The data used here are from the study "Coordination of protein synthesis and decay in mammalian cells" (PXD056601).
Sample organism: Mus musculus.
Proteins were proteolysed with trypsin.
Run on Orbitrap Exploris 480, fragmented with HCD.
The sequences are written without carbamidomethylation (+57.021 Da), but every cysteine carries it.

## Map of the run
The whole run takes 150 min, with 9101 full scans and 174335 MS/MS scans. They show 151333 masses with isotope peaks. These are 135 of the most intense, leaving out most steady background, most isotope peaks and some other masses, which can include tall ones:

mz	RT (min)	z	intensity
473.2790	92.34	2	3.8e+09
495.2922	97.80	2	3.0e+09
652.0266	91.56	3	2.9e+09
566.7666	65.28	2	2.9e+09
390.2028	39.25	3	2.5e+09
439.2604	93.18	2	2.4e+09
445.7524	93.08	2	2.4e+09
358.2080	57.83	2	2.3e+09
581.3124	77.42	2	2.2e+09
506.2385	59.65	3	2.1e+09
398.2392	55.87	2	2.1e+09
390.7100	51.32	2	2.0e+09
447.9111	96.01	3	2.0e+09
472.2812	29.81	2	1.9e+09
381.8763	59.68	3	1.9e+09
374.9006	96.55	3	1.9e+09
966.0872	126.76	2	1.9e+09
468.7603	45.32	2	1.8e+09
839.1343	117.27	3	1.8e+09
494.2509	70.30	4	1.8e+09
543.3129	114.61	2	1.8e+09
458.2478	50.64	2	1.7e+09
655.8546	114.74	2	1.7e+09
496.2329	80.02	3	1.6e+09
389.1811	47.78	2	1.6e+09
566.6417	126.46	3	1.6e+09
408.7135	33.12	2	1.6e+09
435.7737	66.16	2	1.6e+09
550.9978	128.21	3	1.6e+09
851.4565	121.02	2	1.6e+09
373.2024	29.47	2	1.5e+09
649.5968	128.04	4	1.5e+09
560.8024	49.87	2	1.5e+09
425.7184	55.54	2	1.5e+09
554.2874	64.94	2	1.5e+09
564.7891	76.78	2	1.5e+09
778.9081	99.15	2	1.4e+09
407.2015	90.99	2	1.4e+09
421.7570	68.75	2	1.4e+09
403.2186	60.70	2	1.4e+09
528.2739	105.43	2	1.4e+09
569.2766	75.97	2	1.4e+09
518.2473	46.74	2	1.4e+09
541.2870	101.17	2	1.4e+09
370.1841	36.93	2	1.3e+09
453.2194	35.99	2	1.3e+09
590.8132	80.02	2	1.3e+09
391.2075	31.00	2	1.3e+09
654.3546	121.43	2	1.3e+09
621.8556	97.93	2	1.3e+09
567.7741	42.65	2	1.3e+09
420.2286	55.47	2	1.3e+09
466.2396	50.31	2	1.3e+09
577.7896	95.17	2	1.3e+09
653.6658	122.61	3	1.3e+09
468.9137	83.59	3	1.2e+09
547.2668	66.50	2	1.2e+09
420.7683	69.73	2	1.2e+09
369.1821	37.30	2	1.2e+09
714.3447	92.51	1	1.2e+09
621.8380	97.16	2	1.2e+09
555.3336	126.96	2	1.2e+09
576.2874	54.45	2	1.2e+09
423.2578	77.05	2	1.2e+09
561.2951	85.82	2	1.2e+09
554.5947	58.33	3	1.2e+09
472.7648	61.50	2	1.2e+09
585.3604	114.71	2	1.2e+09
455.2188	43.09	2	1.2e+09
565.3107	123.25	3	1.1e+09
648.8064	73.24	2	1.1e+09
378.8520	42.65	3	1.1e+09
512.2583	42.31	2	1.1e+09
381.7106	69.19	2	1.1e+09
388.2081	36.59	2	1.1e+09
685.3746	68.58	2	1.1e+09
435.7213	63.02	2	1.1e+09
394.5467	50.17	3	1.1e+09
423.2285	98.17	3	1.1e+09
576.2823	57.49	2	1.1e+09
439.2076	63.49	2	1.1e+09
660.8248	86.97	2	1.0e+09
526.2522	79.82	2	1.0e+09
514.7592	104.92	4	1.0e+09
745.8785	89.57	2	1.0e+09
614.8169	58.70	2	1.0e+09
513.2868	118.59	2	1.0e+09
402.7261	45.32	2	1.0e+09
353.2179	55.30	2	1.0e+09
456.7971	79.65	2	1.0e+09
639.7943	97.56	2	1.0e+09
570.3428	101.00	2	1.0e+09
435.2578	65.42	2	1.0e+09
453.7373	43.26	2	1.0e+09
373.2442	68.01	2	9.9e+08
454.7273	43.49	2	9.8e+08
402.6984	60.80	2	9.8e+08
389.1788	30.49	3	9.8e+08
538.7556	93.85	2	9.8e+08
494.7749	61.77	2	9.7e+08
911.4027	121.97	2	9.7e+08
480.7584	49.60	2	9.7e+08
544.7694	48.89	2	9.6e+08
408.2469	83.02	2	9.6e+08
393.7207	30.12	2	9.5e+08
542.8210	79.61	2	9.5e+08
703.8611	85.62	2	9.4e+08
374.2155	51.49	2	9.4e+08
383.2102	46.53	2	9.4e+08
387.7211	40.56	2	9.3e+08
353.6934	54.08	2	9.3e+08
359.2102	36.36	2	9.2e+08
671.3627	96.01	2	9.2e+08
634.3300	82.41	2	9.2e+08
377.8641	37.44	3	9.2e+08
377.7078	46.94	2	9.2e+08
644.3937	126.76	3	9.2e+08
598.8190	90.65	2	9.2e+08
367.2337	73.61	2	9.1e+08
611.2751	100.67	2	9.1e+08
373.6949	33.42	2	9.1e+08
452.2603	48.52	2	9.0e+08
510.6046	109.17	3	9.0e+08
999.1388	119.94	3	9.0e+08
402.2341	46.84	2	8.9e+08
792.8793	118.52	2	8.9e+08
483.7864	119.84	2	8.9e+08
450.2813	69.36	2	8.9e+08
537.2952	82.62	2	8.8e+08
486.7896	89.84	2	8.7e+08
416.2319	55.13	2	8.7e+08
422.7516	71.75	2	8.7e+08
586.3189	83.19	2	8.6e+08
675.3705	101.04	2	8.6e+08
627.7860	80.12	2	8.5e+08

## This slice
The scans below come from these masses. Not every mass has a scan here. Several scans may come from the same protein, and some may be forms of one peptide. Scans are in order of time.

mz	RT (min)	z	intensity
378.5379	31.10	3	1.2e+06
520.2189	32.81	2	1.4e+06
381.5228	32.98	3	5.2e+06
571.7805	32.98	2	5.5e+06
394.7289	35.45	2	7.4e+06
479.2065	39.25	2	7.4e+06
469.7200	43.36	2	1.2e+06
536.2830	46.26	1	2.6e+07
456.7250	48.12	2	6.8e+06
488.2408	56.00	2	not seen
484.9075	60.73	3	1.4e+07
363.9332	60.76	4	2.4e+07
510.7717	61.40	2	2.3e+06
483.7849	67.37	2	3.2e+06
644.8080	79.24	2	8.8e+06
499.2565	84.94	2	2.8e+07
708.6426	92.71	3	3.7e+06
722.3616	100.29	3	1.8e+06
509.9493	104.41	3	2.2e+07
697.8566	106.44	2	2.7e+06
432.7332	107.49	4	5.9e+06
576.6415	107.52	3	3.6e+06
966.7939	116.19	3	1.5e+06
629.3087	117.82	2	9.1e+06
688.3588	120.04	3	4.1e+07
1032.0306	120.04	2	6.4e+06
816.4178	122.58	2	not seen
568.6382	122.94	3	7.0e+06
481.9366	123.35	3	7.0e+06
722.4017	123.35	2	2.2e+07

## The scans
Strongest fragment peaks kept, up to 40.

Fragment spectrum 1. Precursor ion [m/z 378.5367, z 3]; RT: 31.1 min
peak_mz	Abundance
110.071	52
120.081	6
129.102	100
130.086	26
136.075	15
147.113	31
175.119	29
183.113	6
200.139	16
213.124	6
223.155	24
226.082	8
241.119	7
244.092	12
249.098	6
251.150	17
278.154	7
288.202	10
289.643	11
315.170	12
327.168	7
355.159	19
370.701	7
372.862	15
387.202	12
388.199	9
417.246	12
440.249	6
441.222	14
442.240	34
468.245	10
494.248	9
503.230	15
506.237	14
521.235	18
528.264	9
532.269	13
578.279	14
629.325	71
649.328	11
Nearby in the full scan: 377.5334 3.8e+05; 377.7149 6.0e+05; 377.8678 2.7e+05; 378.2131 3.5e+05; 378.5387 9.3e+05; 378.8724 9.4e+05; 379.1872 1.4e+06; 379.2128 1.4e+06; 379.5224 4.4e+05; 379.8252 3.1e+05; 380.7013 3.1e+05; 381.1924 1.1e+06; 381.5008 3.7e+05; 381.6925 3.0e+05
Fragment matches:
* 129.102 = y(1)-H2O
* 130.086 = y(1)-NH3
* 147.113 = y(1)
* 241.119 = b(2)-NH3
* 278.154 = y(2)
* 355.159 = b(3)-NH3
* 372.862 = parent-NH3+++
* 468.245 = b(4)-NH3
* 494.248 = b(8)++
* 503.230 = y(4)-H2O
* 521.235 = y(4)
* 649.328 = y(5)
Interpretation: KENIKENMK
Confidence in the match: 0.99
Next best: none found
Source protein: Cytosolic phospholipase A2 (Pla2g4a, P47713)

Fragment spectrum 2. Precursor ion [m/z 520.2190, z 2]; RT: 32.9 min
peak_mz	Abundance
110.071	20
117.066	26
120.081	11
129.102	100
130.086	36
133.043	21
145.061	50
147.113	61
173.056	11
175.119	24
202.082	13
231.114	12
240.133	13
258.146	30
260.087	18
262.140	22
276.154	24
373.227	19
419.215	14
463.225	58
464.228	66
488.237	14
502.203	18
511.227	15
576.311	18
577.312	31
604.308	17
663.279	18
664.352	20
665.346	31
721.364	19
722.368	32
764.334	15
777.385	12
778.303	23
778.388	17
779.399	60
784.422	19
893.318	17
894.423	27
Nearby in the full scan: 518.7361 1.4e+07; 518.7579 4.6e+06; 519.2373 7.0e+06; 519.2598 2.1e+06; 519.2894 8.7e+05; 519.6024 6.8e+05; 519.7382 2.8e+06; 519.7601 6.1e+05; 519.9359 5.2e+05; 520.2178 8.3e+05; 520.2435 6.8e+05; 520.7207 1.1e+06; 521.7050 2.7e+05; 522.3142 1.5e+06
Fragment matches:
* 120.081 = imm(F)
* 129.102 = y(1)-H2O
* 130.086 = y(1)-NH3
* 147.113 = y(1)
* 262.140 = y(2)
* 663.279 = b(5)
* 778.303 = b(6)
* 893.318 = b(7)
Interpretation: RFDEDDDK
Confidence in the match: 0.90
Next best: none found
Source protein: Liprin-alpha 1 (Ppfia1, B8QI33)
Likely interfering peptide: SGDGGSLGSGSR (2+, m/z 518.74): b(2) 145.061, y(1) 175.119, b(3) 260.087, y(5) 463.225, y(6) 576.311, y(9) 777.385

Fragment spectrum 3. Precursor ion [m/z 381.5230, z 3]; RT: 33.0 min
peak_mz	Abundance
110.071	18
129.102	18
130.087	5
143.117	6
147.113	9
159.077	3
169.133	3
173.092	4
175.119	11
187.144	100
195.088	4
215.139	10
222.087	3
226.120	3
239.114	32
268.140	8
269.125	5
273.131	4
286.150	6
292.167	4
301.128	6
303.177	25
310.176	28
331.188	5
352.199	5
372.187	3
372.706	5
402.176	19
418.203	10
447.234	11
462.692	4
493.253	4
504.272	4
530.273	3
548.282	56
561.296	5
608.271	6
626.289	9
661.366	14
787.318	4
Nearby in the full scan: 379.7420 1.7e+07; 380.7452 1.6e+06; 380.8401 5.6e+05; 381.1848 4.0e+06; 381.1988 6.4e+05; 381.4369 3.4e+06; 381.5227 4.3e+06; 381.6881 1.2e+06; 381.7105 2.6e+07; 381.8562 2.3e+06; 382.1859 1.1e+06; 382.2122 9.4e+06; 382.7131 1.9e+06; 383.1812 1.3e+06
Fragment matches:
* 175.119 = y(1)
* 268.140 = b(2)-H2O
* 269.125 = b(2)-NH3
* 286.150 = b(2)
* 303.177 = y(2)
* 418.203 = y(3)
* 493.253 = b(4)-H2O
* 626.289 = b(5)
Interpretation: ERPQDVDQR
Confidence in the match: 0.99
Next best: none found
Source protein: RAC-alpha serine/threonine-protein kinase (Akt1, P31750)

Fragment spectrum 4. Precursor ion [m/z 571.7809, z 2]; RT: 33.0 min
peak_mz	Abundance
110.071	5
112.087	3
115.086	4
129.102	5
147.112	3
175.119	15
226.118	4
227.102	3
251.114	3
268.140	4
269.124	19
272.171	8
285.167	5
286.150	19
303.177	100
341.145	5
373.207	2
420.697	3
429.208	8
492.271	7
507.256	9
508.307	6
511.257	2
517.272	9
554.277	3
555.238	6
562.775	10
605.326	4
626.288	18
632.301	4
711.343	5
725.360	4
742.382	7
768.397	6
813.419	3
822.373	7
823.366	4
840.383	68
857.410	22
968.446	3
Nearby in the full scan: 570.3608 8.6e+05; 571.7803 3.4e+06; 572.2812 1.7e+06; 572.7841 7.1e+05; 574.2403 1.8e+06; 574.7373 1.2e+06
Same neutral mass as scan 3, in a different charge state and at about the same time. The peaks in common include that scan's b(2), b(5), y(1) and y(2).
Fragment matches:
* 112.087 = imm(R-NH3)
* 175.119 = y(1)
* 226.118 = internal PQ
* 268.140 = b(2)-H2O
* 269.124 = b(2)-NH3
* 285.167 = y(2)-H2O
* 286.150 = b(2)
* 303.177 = y(2)
* 341.145 = internal PQD
* 420.697 = b(7)++
* 429.208 = y(7)++
* 507.256 = y(8)++
* 511.257 = b(4)
* 517.272 = y(4)
* 555.238 = internal PQDVD
* 562.775 = parent-H2O++
* 626.288 = b(5)
* 632.301 = y(5)
* 725.360 = b(6)
* 822.373 = b(7)-H2O
* 840.383 = b(7)
* 857.410 = y(7)
* 968.446 = b(8)
Interpretation: ERPQDVDQR
Confidence in the match: 0.99
Next best: none found
Source protein: RAC-alpha serine/threonine-protein kinase (Akt1, P31750)

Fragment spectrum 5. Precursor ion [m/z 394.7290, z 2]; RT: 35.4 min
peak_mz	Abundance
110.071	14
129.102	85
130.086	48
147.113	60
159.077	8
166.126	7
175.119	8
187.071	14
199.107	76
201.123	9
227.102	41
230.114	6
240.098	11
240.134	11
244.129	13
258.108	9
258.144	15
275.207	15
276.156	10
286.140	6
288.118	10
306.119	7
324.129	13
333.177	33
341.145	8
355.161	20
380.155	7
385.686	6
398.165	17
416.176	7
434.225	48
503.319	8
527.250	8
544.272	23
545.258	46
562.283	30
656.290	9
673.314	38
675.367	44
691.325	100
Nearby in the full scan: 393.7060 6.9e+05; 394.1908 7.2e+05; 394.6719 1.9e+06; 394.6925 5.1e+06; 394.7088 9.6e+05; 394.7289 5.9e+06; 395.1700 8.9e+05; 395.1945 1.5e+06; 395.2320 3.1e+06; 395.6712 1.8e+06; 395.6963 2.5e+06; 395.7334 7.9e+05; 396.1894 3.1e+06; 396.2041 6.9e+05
Fragment matches:
* 129.102 = y(1)-H2O
* 130.086 = y(1)-NH3
* 147.113 = y(1)
* 258.144 = y(2)-H2O
* 276.156 = y(2)
* 288.118 = internal TGE
* 333.177 = y(3)
* 416.176 = internal QTGE
* 434.225 = y(4)
* 544.272 = y(5)-H2O
* 545.258 = y(5)-NH3
* 562.283 = y(5)
* 675.367 = y(6)
Interpretation: IIQTGEK
Confidence in the match: 0.90
Next best: IGDLDKK (confidence 0.05)

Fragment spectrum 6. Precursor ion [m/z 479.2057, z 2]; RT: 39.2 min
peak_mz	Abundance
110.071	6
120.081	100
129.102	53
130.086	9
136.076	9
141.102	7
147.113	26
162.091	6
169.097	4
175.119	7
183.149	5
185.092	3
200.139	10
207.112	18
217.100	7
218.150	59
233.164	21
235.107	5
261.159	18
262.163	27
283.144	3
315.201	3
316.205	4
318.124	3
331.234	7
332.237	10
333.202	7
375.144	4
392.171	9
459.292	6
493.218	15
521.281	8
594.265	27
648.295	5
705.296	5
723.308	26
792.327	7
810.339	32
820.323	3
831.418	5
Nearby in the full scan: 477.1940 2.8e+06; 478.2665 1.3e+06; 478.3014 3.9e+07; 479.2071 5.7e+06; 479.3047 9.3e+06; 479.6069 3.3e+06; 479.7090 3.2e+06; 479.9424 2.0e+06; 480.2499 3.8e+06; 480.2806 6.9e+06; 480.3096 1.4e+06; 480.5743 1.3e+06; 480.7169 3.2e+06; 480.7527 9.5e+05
Fragment matches:
* 120.081 = imm(F)
* 175.119 = y(1)
* 207.112 = a(2)
* 217.100 = b(2)-H2O
* 235.107 = b(2)
* 318.124 = y(2)-NH3
* 375.144 = y(3)-NH3
* 392.171 = y(3)
* 493.218 = y(4)
* 594.265 = y(5)
* 705.296 = y(6)-H2O
* 723.308 = y(6)
* 792.327 = y(7)-H2O
* 810.339 = y(7)
Interpretation: FSETTGCR
Confidence in the match: 0.99
Next best: none found
Source protein: Aspartyl/asparaginyl beta-hydroxylase (Asph, Q8BSY0)

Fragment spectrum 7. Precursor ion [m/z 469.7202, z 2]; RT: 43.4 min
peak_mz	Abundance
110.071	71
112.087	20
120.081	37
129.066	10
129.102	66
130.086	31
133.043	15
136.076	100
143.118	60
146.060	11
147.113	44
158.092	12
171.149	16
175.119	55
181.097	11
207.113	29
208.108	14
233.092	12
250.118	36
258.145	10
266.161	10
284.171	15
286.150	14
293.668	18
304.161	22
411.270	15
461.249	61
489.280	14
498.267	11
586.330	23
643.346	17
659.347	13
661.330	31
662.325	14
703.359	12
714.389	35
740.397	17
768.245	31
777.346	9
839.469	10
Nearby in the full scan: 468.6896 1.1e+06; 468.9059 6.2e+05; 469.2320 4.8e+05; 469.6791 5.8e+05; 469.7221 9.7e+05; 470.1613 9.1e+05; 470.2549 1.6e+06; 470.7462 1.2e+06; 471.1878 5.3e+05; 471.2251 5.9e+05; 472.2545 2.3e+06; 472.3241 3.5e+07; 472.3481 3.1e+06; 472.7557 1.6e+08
Fragment matches:
* 110.071 = imm(H)
* 129.102 = y(1)-H2O
* 130.086 = y(1)-NH3
* 136.076 = imm(Y)
* 147.113 = y(1)
* 250.118 = a(2)
* 266.161 = y(2)-H2O
* 284.171 = y(2)
* 498.267 = y(4)
* 661.330 = y(5)
Interpretation: NYYDVHK
Confidence in the match: 0.98
Next best: none found
Source protein: Protein regulator of cytokinesis 1 (Prc1, Q99K43)

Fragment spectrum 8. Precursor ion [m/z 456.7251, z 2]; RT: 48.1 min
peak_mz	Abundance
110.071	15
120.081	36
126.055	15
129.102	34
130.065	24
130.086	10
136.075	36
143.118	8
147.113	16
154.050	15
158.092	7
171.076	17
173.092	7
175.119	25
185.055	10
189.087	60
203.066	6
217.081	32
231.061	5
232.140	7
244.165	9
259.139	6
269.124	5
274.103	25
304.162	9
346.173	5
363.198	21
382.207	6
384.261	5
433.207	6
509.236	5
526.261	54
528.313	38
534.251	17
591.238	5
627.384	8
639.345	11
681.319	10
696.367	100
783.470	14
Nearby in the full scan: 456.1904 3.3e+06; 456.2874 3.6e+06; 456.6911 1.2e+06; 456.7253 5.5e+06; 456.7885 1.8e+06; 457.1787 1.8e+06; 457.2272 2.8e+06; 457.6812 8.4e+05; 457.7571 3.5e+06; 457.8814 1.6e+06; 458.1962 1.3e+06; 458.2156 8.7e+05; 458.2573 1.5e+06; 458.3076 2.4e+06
Fragment matches:
* 136.075 = imm(Y)
* 158.092 = y(1)-NH3
* 175.119 = y(1)
* 189.087 = a(2)
* 217.081 = b(2)
* 259.139 = y(2)-NH3
* 274.103 = b(3)
* 346.173 = y(3)-NH3
* 363.198 = y(3)
* 509.236 = y(4)-NH3
* 526.261 = y(4)
* 639.345 = y(5)
* 696.367 = y(6)
Interpretation: SEGLYSTR
Confidence in the match: 0.99
Next best: none found
Source protein: Cytosolic phospholipase A2 (Pla2g4a, P47713)
Likely interfering peptide: KGVVPGGGLK (2+, m/z 456.29): y(1) 147.113, b(4) 384.261, y(6) 528.313, y(7) 627.384, y(9) 783.470

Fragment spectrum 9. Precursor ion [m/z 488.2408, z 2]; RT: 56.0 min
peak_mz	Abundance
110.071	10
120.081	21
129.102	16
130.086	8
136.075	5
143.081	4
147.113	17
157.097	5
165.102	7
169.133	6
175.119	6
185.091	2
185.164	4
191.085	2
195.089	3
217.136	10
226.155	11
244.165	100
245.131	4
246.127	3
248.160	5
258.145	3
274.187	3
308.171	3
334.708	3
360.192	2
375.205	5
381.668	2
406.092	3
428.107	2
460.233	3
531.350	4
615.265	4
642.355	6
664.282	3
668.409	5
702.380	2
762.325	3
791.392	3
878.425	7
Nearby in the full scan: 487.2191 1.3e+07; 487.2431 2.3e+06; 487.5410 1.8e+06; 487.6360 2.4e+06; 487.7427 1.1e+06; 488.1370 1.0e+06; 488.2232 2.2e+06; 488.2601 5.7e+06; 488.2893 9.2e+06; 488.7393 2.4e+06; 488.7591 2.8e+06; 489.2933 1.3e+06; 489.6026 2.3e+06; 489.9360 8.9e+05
Fragment matches:
* 120.081 = imm(F)
* 129.102 = y(1)-H2O
* 130.086 = y(1)-NH3
* 147.113 = y(1)
* 157.097 = a(2)
* 185.091 = b(2)
* 664.282 = b(7)-H2O
* 791.392 = y(7)
* 878.425 = y(8)
Interpretation: PSDTSPPFK
Confidence in the match: 0.50
Next best: PSNASDKEK (confidence 0.15); PSDTSPFPK (confidence 0.05); another sequence or form (confidence 0.30)
Source protein: Cytosolic phospholipase A2 (Pla2g4a, P47713), if the peptide is right

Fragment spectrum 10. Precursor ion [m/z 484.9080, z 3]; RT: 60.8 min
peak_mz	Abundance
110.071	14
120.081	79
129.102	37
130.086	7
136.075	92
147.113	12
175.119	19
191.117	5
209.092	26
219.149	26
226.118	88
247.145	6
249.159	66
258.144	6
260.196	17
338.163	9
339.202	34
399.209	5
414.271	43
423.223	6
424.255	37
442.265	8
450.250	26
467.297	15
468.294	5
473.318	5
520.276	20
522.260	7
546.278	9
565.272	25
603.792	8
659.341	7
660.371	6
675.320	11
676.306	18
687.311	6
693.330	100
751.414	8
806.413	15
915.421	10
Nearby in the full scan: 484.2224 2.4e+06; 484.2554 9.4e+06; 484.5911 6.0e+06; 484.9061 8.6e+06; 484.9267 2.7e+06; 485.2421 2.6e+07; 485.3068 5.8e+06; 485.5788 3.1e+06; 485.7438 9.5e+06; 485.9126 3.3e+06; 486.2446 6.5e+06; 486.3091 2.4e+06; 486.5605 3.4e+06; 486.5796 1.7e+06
Fragment matches:
* 110.071 = imm(H)
* 120.081 = imm(F)
* 129.102 = y(1)-H2O
* 130.086 = y(1)-NH3
* 136.075 = imm(Y)
* 147.113 = y(1)
* 219.149 = a(2)
* 247.145 = b(2)
* 258.144 = y(2)-H2O
* 423.223 = y(3)
* 520.276 = y(4)
* 522.260 = y(8)++
* 603.792 = y(9)++
* 915.421 = y(7)
Interpretation: FVYKEEHPFEK
Confidence in the match: 0.99
Next best: none found
Source protein: Gamma-aminobutyric acid receptor-associated protein (Gabarap, Q9DCD6)
Likely interfering peptide: ASHTAPQVLFSHR (3+, m/z 484.26): y(1) 175.119, y(3) 399.209, y(4) 546.278, b(6) 565.272, b(7) 693.330

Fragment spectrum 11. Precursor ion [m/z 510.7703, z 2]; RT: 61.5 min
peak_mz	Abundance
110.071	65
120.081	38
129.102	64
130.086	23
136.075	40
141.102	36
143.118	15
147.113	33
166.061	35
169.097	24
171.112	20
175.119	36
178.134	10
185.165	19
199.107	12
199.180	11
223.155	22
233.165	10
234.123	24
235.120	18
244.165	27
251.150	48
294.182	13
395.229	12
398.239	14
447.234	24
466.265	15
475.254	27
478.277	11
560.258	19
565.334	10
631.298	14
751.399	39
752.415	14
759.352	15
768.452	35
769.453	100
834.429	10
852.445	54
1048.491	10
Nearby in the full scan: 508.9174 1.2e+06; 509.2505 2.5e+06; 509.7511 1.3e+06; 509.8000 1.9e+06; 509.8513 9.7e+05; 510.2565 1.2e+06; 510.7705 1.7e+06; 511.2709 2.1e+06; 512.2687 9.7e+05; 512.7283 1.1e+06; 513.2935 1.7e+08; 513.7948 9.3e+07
Fragment matches:
* 120.081 = imm(F)
* 129.102 = y(1)-H2O
* 130.086 = y(1)-NH3
* 141.102 = a(2)
* 147.113 = y(1)
* 169.097 = b(2)
* 294.182 = y(2)
* 395.229 = y(3)
* 466.265 = y(4)
* 475.254 = y(9)++
* 565.334 = y(5)
* 751.399 = y(7)
* 834.429 = y(8)-H2O
* 852.445 = y(8)
Interpretation: APTGEVATFK
Confidence in the match: 0.99
Next best: none found
Source protein: Disco-interacting protein 2 homolog A (Dip2a, Q8BWT5)

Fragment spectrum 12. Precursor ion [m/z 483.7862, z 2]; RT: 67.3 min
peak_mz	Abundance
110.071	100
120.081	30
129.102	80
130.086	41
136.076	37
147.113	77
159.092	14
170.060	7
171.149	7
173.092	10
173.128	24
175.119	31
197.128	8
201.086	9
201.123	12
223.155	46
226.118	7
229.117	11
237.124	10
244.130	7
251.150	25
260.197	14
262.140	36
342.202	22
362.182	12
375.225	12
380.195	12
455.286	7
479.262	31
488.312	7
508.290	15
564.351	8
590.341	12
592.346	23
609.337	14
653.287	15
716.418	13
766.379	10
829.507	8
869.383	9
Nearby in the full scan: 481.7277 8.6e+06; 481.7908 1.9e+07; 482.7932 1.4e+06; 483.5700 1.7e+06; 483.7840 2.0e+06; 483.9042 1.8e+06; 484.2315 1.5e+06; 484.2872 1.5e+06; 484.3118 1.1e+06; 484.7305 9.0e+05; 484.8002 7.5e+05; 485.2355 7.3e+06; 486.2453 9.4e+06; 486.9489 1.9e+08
Fragment matches:
* 110.071 = imm(H)
* 129.102 = y(1)-H2O
* 130.086 = y(1)-NH3
* 147.113 = y(1)
* 201.123 = internal EV-CO
* 223.155 = a(2)
* 229.117 = internal EV
* 244.130 = y(2)-H2O
* 251.150 = b(2)
* 262.140 = y(2)
* 342.202 = internal IEV
* 362.182 = b(3)-H2O
* 375.225 = y(3)
* 380.195 = b(3)
* 455.286 = internal IEVL
* 479.262 = b(4)
* 488.312 = y(4)
* 564.351 = a(5)
* 592.346 = b(5)
* 716.418 = y(6)
* 829.507 = y(7)
Interpretation: HIEVLIDK
Confidence in the match: 0.99
Next best: none found
Source protein: Sterol carrier protein 2 (Scp2, P32020)

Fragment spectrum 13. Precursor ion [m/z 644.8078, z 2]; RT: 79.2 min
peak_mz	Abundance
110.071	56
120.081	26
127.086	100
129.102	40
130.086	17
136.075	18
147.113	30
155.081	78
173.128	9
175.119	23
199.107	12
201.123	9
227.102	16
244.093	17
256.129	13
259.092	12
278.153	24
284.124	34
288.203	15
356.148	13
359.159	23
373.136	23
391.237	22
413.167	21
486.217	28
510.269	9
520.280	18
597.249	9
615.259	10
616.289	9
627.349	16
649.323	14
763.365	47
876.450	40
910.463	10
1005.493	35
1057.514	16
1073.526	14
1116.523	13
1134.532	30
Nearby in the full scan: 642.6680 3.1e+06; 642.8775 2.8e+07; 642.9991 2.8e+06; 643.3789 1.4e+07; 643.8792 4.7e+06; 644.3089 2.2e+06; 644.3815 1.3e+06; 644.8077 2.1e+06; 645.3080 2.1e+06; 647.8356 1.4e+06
Fragment matches:
* 127.086 = a(2)
* 129.102 = y(1)-H2O
* 130.086 = y(1)-NH3
* 147.113 = y(1)
* 155.081 = b(2)
* 199.107 = internal PE-CO
* 227.102 = internal PE
* 244.093 = internal NE
* 256.129 = a(3)
* 259.092 = internal EE
* 278.153 = y(2)
* 284.124 = b(3)
* 356.148 = internal PEE
* 373.136 = internal NEE
* 391.237 = y(3)
* 413.167 = b(4)
* 486.217 = internal EEIN
* 520.280 = y(4)
* 649.323 = y(5)
* 763.365 = y(6)
* 876.450 = y(7)
* 1005.493 = y(8)
* 1116.523 = y(9)-H2O
* 1134.532 = y(9)
Interpretation: GPEEINEELMK
Confidence in the match: 0.99
Next best: none found
Source protein: Cytosolic phospholipase A2 (Pla2g4a, P47713)

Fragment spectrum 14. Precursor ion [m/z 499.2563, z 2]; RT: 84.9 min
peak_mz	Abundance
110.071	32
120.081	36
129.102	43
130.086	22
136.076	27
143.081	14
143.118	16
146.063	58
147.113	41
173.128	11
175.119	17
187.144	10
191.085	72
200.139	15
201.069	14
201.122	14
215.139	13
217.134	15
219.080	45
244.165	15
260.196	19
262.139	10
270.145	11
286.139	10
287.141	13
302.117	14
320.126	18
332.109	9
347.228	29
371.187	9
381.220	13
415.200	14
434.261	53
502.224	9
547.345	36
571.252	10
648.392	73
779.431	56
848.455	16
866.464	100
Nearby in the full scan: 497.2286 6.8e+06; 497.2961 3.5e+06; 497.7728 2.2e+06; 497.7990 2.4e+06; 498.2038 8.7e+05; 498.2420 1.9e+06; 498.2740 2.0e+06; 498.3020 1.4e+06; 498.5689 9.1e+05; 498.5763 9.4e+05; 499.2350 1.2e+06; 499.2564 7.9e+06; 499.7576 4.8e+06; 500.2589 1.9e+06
Fragment matches:
* 129.102 = y(1)-H2O
* 130.086 = y(1)-NH3
* 147.113 = y(1)
* 173.128 = internal LS-CO
* 187.144 = internal TL-CO
* 191.085 = a(2)
* 201.069 = b(2)-H2O
* 201.122 = internal LS
* 215.139 = internal TL
* 219.080 = b(2)
* 260.196 = y(2)
* 302.117 = internal SMT-H2O
* 320.126 = internal SMT
* 332.109 = b(3)-H2O
* 347.228 = y(3)
* 434.261 = y(4)
* 547.345 = y(5)
* 648.392 = y(6)
* 779.431 = y(7)
* 848.455 = y(8)-H2O
* 866.464 = y(8)
Interpretation: MSMTLSSLK
Confidence in the match: 0.99
Next best: none found
Source protein: Cytosolic phospholipase A2 (Pla2g4a, P47713)

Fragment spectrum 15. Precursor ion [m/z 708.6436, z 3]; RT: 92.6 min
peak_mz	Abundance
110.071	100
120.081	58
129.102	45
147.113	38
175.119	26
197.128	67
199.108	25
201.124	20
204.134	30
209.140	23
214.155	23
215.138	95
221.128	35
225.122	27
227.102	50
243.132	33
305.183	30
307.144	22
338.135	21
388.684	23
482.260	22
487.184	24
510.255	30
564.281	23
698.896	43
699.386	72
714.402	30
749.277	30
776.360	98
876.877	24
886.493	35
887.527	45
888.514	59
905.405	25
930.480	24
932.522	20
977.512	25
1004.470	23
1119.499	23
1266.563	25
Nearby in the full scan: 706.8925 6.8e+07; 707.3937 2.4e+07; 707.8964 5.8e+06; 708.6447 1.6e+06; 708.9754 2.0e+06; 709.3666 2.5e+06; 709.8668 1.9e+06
Fragment matches:
* 120.081 = imm(F)
* 129.102 = y(1)-H2O
* 147.113 = y(1)
* 215.138 = a(2)
* 225.122 = b(2)-H2O
* 243.132 = b(2)
* 307.144 = y(2)
* 388.684 = y(6)++
* 487.184 = internal EPEM
* 564.281 = y(4)
* 749.277 = internal PEMEFD
* 776.360 = y(6)
* 876.877 = y(14)++
* 905.405 = y(7)
* 1004.470 = y(8)
* 1119.499 = y(9)
* 1266.563 = y(10)
Interpretation: ELEPEMEFDVEPDKECK
Confidence in the match: 0.99
Next best: none found
Source protein: Pinin (Pnn, O35691)

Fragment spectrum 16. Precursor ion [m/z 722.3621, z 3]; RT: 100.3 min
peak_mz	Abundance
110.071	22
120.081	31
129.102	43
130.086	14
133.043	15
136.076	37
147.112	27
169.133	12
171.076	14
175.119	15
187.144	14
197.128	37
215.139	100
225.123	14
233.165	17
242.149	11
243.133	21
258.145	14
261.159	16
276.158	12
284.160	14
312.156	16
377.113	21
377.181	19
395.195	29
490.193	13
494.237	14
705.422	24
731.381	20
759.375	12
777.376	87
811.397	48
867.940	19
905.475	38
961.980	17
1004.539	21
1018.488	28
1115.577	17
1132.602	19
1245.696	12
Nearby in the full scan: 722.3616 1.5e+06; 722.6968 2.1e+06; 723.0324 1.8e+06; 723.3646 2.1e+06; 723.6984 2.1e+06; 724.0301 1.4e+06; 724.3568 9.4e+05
Fragment matches:
* 120.081 = imm(F)
* 129.102 = y(1)-H2O
* 130.086 = y(1)-NH3
* 133.043 = imm(C(cam))
* 147.112 = y(1)
* 215.139 = a(2)
* 225.123 = b(2)-H2O
* 242.149 = internal LQ
* 243.133 = b(2)
* 258.145 = y(2)-H2O
* 276.158 = y(2)
* 312.156 = b(3)-H2O
* 377.113 = internal CSE
* 490.193 = internal LCSE
* 731.381 = y(12)++
* 759.375 = y(6)-H2O
* 777.376 = y(6)
* 811.397 = y(13)++
* 867.940 = y(14)++
* 905.475 = y(7)
* 961.980 = y(16)++
* 1004.539 = y(8)
* 1115.577 = y(9)-NH3
* 1132.602 = y(9)
* 1245.696 = y(10)
Interpretation: ELSTLCSELQVKPFQEEK
Confidence in the match: 0.99
Next best: none found
Source protein: Protein regulator of cytokinesis 1 (Prc1, Q99K43)

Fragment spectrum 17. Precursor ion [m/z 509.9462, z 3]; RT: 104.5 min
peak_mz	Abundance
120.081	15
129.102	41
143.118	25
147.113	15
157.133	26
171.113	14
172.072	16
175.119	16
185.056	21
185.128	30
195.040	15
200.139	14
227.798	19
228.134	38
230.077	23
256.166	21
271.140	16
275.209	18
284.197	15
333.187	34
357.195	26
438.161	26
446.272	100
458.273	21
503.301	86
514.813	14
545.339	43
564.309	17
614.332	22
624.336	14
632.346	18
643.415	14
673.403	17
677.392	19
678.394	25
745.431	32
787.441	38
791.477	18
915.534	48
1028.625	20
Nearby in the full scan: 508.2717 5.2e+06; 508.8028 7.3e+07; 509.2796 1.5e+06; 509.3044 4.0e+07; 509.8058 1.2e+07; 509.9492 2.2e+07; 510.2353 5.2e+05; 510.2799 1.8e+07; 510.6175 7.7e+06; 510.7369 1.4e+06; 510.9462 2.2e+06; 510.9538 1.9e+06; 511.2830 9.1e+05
Fragment matches:
* 129.102 = y(1)-H2O
* 147.113 = y(1)
* 230.077 = b(2)
* 271.140 = internal NGV
* 275.209 = y(2)
* 284.197 = internal IGL
* 357.195 = internal PMK
* 458.273 = y(8)++
* 503.301 = y(4)
* 514.813 = y(9)++
* 614.332 = y(5)-H2O
* 632.346 = y(5)
* 745.431 = y(6)
* 915.534 = y(8)
* 1028.625 = y(9)
Interpretation: DNNGVIGLLEPMKK
Confidence in the match: 0.99
Next best: none found
Source protein: Regulator of chromosome condensation (Rcc1, Q8VE37)
Likely interfering peptide: LAAVDATVNQVLASR (3+, m/z 509.95): y(1) 175.119, b(2) 185.128, b(3) 256.166, y(3) 333.187, y(4) 446.272, y(5) 545.339, y(6) 673.403, y(7) 787.441

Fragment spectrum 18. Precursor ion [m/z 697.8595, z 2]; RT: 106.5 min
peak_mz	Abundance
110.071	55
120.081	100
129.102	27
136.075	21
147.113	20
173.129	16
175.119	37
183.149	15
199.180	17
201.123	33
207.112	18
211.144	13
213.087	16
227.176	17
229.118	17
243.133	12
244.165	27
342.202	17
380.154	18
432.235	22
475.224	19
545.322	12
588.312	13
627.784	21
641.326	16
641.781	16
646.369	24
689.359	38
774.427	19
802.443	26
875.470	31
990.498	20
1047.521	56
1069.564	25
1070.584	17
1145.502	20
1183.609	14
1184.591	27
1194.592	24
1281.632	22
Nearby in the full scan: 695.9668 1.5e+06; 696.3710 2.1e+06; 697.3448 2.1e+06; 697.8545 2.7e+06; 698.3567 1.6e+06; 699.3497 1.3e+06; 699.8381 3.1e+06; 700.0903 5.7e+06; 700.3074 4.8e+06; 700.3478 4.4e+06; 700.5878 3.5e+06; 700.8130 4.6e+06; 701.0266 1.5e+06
Fragment matches:
* 120.081 = imm(F)
* 173.129 = a(2)
* 175.119 = y(1)
* 201.123 = b(2)
* 432.235 = y(3)
* 545.322 = y(4)
* 646.369 = y(5)
* 774.427 = y(6)
* 875.470 = y(7)
* 990.498 = y(8)
* 1047.521 = y(9)
* 1194.592 = y(10)
* 1281.632 = y(11)
Interpretation: LSFGDTQTIWAR
Confidence in the match: 0.99
Next best: none found
Source protein: Disco-interacting protein 2 homolog A (Dip2a, Q8BWT5)

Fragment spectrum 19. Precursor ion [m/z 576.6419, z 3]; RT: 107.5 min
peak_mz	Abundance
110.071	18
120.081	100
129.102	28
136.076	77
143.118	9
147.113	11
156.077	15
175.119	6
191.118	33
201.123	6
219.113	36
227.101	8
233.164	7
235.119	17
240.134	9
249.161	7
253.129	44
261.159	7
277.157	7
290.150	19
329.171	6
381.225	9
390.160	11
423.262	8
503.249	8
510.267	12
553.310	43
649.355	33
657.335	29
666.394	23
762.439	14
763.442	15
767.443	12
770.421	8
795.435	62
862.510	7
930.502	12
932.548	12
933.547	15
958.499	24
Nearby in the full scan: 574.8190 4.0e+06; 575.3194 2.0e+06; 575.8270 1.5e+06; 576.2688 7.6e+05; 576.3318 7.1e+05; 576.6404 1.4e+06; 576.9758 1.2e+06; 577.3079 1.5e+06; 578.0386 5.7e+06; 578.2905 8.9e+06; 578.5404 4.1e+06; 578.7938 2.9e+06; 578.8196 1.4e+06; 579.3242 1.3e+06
Fragment matches:
* 110.071 = imm(H)
* 120.081 = imm(F)
* 136.076 = imm(Y)
* 156.077 = y(1)
* 191.118 = y(3)++
* 233.164 = internal LF-CO
* 235.119 = y(2)-H2O
* 253.129 = y(2)
* 261.159 = internal LF
* 277.157 = b(5)++
* 329.171 = y(5)++
* 381.225 = y(3)
* 510.267 = y(4)
* 553.310 = b(5)
* 657.335 = y(5)
* 666.394 = b(6)
* 767.443 = a(7)
* 770.421 = y(6)
* 795.435 = b(7)
* 930.502 = a(8)
* 958.499 = b(8)
Interpretation: LRAPDLEYLFEKPH
Confidence in the match: 0.99
Next best: none found
Source protein: Succinate dehydrogenase assembly factor 2, mitochondrial (Sdhaf2, Q8C6I2)
Likely interfering peptide: FAAVLPEYLK (2+, m/z 575.83): y(1) 147.113, b(2) 219.113, b(3) 290.150, y(3) 423.262, y(5) 649.355, y(6) 762.439, y(8) 932.548

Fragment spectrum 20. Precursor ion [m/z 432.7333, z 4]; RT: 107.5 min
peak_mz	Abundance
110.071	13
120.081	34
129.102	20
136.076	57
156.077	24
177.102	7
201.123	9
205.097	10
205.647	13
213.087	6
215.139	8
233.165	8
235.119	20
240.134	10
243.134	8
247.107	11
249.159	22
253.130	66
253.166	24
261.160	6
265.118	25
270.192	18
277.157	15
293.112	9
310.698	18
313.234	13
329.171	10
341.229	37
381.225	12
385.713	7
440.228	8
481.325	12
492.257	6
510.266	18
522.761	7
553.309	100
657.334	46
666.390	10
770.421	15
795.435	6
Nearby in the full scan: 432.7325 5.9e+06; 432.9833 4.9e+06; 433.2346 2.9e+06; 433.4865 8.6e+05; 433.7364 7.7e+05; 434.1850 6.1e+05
Same neutral mass as scan 19, in a different charge state and at about the same time. Recurring here: scan 19's b(7), y(1), y(2), y(3), y(4), y(5), y(5)++ and y(6).
Fragment matches:
* 110.071 = imm(H)
* 120.081 = imm(F)
* 136.076 = imm(Y)
* 156.077 = y(1)
* 213.087 = internal PD
* 215.139 = internal LE-CO
* 233.165 = internal LF-CO
* 235.119 = y(2)-H2O
* 243.134 = internal LE
* 253.130 = y(2)
* 253.166 = b(2)-NH3
* 261.160 = internal LF
* 265.118 = internal EY-CO
* 270.192 = b(2)
* 277.157 = b(5)++
* 293.112 = internal EY
* 313.234 = a(3)
* 329.171 = y(5)++
* 341.229 = b(3)
* 381.225 = y(3)
* 385.713 = y(6)++
* 440.228 = internal RAPD
* 492.257 = y(4)-H2O
* 510.266 = y(4)
* 522.761 = y(8)-H2O++
* 553.309 = b(5)
* 657.334 = y(5)
* 666.390 = b(6)
* 770.421 = y(6)
* 795.435 = b(7)
Interpretation: LRAPDLEYLFEKPH
Confidence in the match: 0.99
Next best: none found
Source protein: Succinate dehydrogenase assembly factor 2, mitochondrial (Sdhaf2, Q8C6I2)

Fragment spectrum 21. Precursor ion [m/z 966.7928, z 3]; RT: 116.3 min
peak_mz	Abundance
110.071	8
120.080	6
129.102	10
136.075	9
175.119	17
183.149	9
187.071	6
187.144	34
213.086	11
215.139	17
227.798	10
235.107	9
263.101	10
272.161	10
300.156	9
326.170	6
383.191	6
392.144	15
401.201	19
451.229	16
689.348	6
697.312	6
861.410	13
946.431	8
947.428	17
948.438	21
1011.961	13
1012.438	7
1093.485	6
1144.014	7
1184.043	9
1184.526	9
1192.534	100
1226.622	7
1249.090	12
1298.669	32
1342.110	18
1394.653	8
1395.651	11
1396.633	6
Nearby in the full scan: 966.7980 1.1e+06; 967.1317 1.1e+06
Fragment matches: -
Interpretation: no peptide assigned

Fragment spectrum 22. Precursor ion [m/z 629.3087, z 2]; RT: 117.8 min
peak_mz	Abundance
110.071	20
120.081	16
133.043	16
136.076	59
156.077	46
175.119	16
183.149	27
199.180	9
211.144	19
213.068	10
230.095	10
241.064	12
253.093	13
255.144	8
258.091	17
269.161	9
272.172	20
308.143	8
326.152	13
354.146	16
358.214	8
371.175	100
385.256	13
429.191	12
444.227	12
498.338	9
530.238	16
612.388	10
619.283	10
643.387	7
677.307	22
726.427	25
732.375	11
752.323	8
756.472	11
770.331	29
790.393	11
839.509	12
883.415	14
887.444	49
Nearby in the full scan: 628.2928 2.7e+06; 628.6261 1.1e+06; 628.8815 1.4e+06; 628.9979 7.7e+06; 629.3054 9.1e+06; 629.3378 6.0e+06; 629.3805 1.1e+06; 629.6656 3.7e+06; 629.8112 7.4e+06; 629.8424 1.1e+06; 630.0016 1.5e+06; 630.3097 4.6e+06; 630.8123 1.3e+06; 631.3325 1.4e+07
Fragment matches:
* 110.071 = imm(H)
* 120.081 = imm(F)
* 133.043 = a(1)
* 156.077 = y(1)
* 183.149 = internal PL-CO
* 211.144 = internal PL
* 230.095 = a(2)
* 258.091 = b(2)
* 269.161 = y(2)
* 358.214 = internal PLF
* 371.175 = b(3)
* 429.191 = y(3)
* 444.227 = y(7)++
* 530.238 = y(4)
* 677.307 = y(5)
* 732.375 = internal PLFTCL
* 790.393 = y(6)
* 887.444 = y(7)
Interpretation: CPLPLFTCLH
Confidence in the match: 0.99
Next best: none found
Source protein: Cytosolic phospholipase A2 (Pla2g4a, P47713)

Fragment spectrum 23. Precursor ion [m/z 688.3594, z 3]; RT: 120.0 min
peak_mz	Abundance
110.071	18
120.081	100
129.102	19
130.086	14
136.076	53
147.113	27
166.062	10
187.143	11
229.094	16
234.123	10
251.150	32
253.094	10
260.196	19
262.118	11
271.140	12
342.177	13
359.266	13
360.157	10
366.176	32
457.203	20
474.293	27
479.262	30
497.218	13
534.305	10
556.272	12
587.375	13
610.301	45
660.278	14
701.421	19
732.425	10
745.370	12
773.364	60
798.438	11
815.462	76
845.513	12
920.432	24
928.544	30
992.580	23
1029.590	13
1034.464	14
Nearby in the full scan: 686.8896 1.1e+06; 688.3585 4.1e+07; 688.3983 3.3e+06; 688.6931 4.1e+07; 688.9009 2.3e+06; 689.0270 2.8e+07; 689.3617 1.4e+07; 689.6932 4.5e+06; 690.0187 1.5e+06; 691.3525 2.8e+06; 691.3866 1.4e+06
Fragment matches:
* 110.071 = imm(H)
* 120.081 = imm(F)
* 129.102 = y(1)-H2O
* 130.086 = y(1)-NH3
* 136.076 = imm(Y)
* 147.113 = y(1)
* 229.094 = internal NN
* 234.123 = internal FN-CO
* 251.150 = b(2)
* 253.094 = internal HD
* 260.196 = y(2)
* 262.118 = internal FN
* 342.177 = internal LNN
* 359.266 = y(3)
* 360.157 = internal DLM
* 366.176 = b(3)
* 457.203 = internal NNID
* 474.293 = y(4)
* 479.262 = b(4)
* 497.218 = internal HDLM
* 587.375 = y(5)
* 610.301 = b(5)
* 701.421 = y(6)
* 745.370 = a(6)
* 773.364 = b(6)
* 798.438 = y(7)-NH3
* 815.462 = y(7)
* 920.432 = b(7)
* 928.544 = y(8)
* 1029.590 = y(9)
Interpretation: LHDLMYFNTLNNIDVIK
Confidence in the match: 0.99
Next best: none found
Source protein: Cytosolic phospholipase A2 (Pla2g4a, P47713)

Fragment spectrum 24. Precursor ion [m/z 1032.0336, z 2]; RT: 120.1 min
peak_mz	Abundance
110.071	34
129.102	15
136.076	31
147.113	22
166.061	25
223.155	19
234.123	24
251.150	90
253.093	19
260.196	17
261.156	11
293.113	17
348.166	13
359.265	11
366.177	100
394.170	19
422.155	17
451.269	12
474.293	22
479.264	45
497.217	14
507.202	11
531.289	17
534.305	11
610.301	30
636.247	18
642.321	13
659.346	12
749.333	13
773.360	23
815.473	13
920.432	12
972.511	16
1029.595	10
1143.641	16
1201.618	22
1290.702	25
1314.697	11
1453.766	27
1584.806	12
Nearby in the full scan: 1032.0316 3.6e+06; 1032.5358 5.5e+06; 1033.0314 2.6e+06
The same neutral mass as scan 23, in a different charge state and at about the same time. Shared peaks include that scan's b(5), b(6), b(7), y(1), y(2), y(3), y(4) and y(9).
Fragment matches:
* 110.071 = imm(H)
* 129.102 = y(1)-H2O
* 136.076 = imm(Y)
* 147.113 = y(1)
* 223.155 = a(2)
* 251.150 = b(2)
* 253.093 = internal HD
* 260.196 = y(2)
* 348.166 = b(3)-H2O
* 359.265 = y(3)
* 366.177 = b(3)
* 451.269 = a(4)
* 474.293 = y(4)
* 479.264 = b(4)
* 497.217 = internal HDLM
* 610.301 = b(5)
* 773.360 = b(6)
* 920.432 = b(7)
* 1029.595 = y(9)
* 1143.641 = y(10)
* 1290.702 = y(11)
* 1453.766 = y(12)
* 1584.806 = y(13)
Interpretation: LHDLMYFNTLNNIDVIK
Confidence in the match: 0.99
Next best: none found
Source protein: Cytosolic phospholipase A2 (Pla2g4a, P47713)
Likely interfering peptide: DVYEELLTQAEIQGNVNK (2+, m/z 1032.02): y(2) 261.156, y(5) 531.289, b(5) 636.247, y(6) 659.346, b(6) 749.333, y(9) 972.511, y(11) 1201.618, y(12) 1314.697

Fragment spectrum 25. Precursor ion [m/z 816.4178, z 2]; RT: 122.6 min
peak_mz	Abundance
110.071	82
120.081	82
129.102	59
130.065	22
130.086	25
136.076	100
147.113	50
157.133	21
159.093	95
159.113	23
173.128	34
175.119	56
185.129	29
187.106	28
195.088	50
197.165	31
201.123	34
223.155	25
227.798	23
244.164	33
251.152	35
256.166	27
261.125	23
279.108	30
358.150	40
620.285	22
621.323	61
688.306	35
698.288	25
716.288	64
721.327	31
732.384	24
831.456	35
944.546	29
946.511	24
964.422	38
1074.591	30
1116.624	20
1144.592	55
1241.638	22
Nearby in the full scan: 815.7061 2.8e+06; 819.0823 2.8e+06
Fragment matches:
* 129.102 = y(1)-H2O
* 130.086 = y(1)-NH3
* 147.113 = y(1)
* 159.093 = imm(W)
* 831.456 = y(8)
* 944.546 = y(9)
* 1116.624 = y(11)
Interpretation: EEWATAIQTVADGLK
Confidence in the match: 0.90
Next best: none found
Source protein: RAC-alpha serine/threonine-protein kinase (Akt1, P31750)

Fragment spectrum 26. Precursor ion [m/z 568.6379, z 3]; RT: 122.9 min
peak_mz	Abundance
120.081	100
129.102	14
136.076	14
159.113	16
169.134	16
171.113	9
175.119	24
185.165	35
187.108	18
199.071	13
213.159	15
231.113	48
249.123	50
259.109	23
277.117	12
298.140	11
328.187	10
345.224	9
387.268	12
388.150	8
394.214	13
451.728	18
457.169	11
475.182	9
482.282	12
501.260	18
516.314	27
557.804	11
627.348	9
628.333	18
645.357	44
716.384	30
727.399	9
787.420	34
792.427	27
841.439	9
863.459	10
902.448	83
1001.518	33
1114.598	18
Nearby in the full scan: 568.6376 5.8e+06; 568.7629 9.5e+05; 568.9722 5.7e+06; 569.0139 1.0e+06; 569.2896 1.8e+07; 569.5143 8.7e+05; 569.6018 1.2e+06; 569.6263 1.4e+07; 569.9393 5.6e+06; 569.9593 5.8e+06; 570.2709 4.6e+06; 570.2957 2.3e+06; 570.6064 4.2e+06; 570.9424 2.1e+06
Fragment matches:
* 120.081 = imm(F)
* 175.119 = y(1)
* 387.268 = y(3)
* 516.314 = y(4)
* 627.348 = y(5)-H2O
* 628.333 = b(6)
* 645.357 = y(5)
* 727.399 = b(7)
* 792.427 = y(6)
* 841.439 = b(8)
* 863.459 = y(7)
Interpretation: GKIEEAVNAFEELVR
Confidence in the match: 0.98
Next best: none found
Source protein: Aspartyl/asparaginyl beta-hydroxylase (Asph, Q8BSY0)
Likely interfering peptide: EFESVLVDAFSHVAR (3+, m/z 569.29): b(2) 277.117, y(3) 345.224, y(4) 482.282, y(6) 716.384, y(7) 787.420, y(8) 902.448, y(9) 1001.518, y(10) 1114.598

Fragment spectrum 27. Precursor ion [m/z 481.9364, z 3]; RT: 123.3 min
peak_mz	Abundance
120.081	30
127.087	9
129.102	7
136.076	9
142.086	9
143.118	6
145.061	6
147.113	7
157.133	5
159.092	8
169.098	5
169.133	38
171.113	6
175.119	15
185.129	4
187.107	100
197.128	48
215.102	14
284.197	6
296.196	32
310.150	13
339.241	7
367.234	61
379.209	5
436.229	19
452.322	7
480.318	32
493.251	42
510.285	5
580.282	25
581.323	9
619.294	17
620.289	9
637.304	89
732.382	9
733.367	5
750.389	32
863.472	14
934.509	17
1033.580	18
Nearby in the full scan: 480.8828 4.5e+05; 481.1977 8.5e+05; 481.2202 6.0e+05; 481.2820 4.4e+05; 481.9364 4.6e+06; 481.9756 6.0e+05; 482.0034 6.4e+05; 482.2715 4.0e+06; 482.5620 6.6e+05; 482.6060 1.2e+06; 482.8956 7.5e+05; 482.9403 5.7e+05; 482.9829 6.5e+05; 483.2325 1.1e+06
Fragment matches:
* 120.081 = imm(F)
* 143.118 = internal VA-CO
* 145.061 = internal GS
* 157.133 = internal AI-CO
* 169.133 = internal VP-CO
* 171.113 = internal VA
* 175.119 = y(1)
* 185.129 = internal AI
* 187.107 = a(2)
* 197.128 = internal VP
* 215.102 = b(2)
* 284.197 = internal VAI
* 296.196 = internal VPV
* 310.150 = y(7)-H2O++
* 367.234 = internal PVVA
* 379.209 = y(3)
* 436.229 = y(4)
* 480.318 = internal PVVAI
* 493.251 = y(5)
* 580.282 = y(6)
* 581.323 = b(6)
* 619.294 = y(7)-H2O
* 637.304 = y(7)
* 732.382 = y(8)-H2O
* 733.367 = y(8)-NH3
* 750.389 = y(8)
* 863.472 = y(9)
* 934.509 = y(10)
* 1033.580 = y(11)
Interpretation: DVPVVAILGSGGGFR
Confidence in the match: 0.99
Next best: none found
Source protein: Cytosolic phospholipase A2 (Pla2g4a, P47713)

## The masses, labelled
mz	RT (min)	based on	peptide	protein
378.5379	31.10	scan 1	KENIKENMK	Pla2g4a
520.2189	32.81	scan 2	RFDEDDDK	Ppfia1
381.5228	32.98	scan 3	ERPQDVDQR	Akt1
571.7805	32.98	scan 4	ERPQDVDQR	Akt1
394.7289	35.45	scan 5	IIQTGEK	-
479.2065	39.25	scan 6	FSETTGCR	Asph
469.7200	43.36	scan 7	NYYDVHK	Prc1
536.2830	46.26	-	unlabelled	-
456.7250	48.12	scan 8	SEGLYSTR	Pla2g4a
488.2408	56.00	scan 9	PSDTSPPFK (uncertain)	Pla2g4a, if the peptide is right
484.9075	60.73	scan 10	FVYKEEHPFEK	Gabarap
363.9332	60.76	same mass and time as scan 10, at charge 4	FVYKEEHPFEK	Gabarap
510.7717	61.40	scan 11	APTGEVATFK	Dip2a
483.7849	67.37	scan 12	HIEVLIDK	Scp2
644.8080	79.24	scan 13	GPEEINEELMK	Pla2g4a
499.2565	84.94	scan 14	MSMTLSSLK	Pla2g4a
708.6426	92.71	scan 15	ELEPEMEFDVEPDKECK	Pnn
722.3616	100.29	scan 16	ELSTLCSELQVKPFQEEK	Prc1
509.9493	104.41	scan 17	DNNGVIGLLEPMKK	Rcc1
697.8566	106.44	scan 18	LSFGDTQTIWAR	Dip2a
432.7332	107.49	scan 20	LRAPDLEYLFEKPH	Sdhaf2
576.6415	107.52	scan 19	LRAPDLEYLFEKPH	Sdhaf2
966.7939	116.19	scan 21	unlabelled	-
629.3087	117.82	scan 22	CPLPLFTCLH	Pla2g4a
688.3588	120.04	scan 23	LHDLMYFNTLNNIDVIK	Pla2g4a
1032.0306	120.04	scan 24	LHDLMYFNTLNNIDVIK	Pla2g4a
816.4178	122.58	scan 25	EEWATAIQTVADGLK	Akt1
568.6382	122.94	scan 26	GKIEEAVNAFEELVR	Asph
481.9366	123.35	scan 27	DVPVVAILGSGGGFR	Pla2g4a
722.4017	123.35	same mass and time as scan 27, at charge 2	DVPVVAILGSGGGFR	Pla2g4a

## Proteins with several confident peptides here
- Scans 1, 8, 13, 14, 22, 23, 24 and 27: 7 peptides of Cytosolic phospholipase A2 (Pla2g4a, P47713). These scans cover residues 162-170, 178-200, 247-257, 308-316, 324-333 and 692-708 of its 748 residues. Scan 9 may belong here too.
- Scans 3, 4 and 25: 2 peptides of RAC-alpha serine/threonine-protein kinase (Akt1, P31750). These scans cover residues 40-48 and 97-111 of its 480 residues.
- Scans 6 and 26: 2 peptides of Aspartyl/asparaginyl beta-hydroxylase (Asph, Q8BSY0). These scans cover residues 338-352 and 637-644 of its 741 residues.
- Scans 7 and 16: 2 peptides of Protein regulator of cytokinesis 1 (Prc1, Q99K43). These scans cover residues 75-92 and 343-349 of its 603 residues.
- Scans 11 and 18: 2 peptides of Disco-interacting protein 2 homolog A (Dip2a, Q8BWT5). These scans cover residues 419-428 and 1370-1381 of its 1523 residues.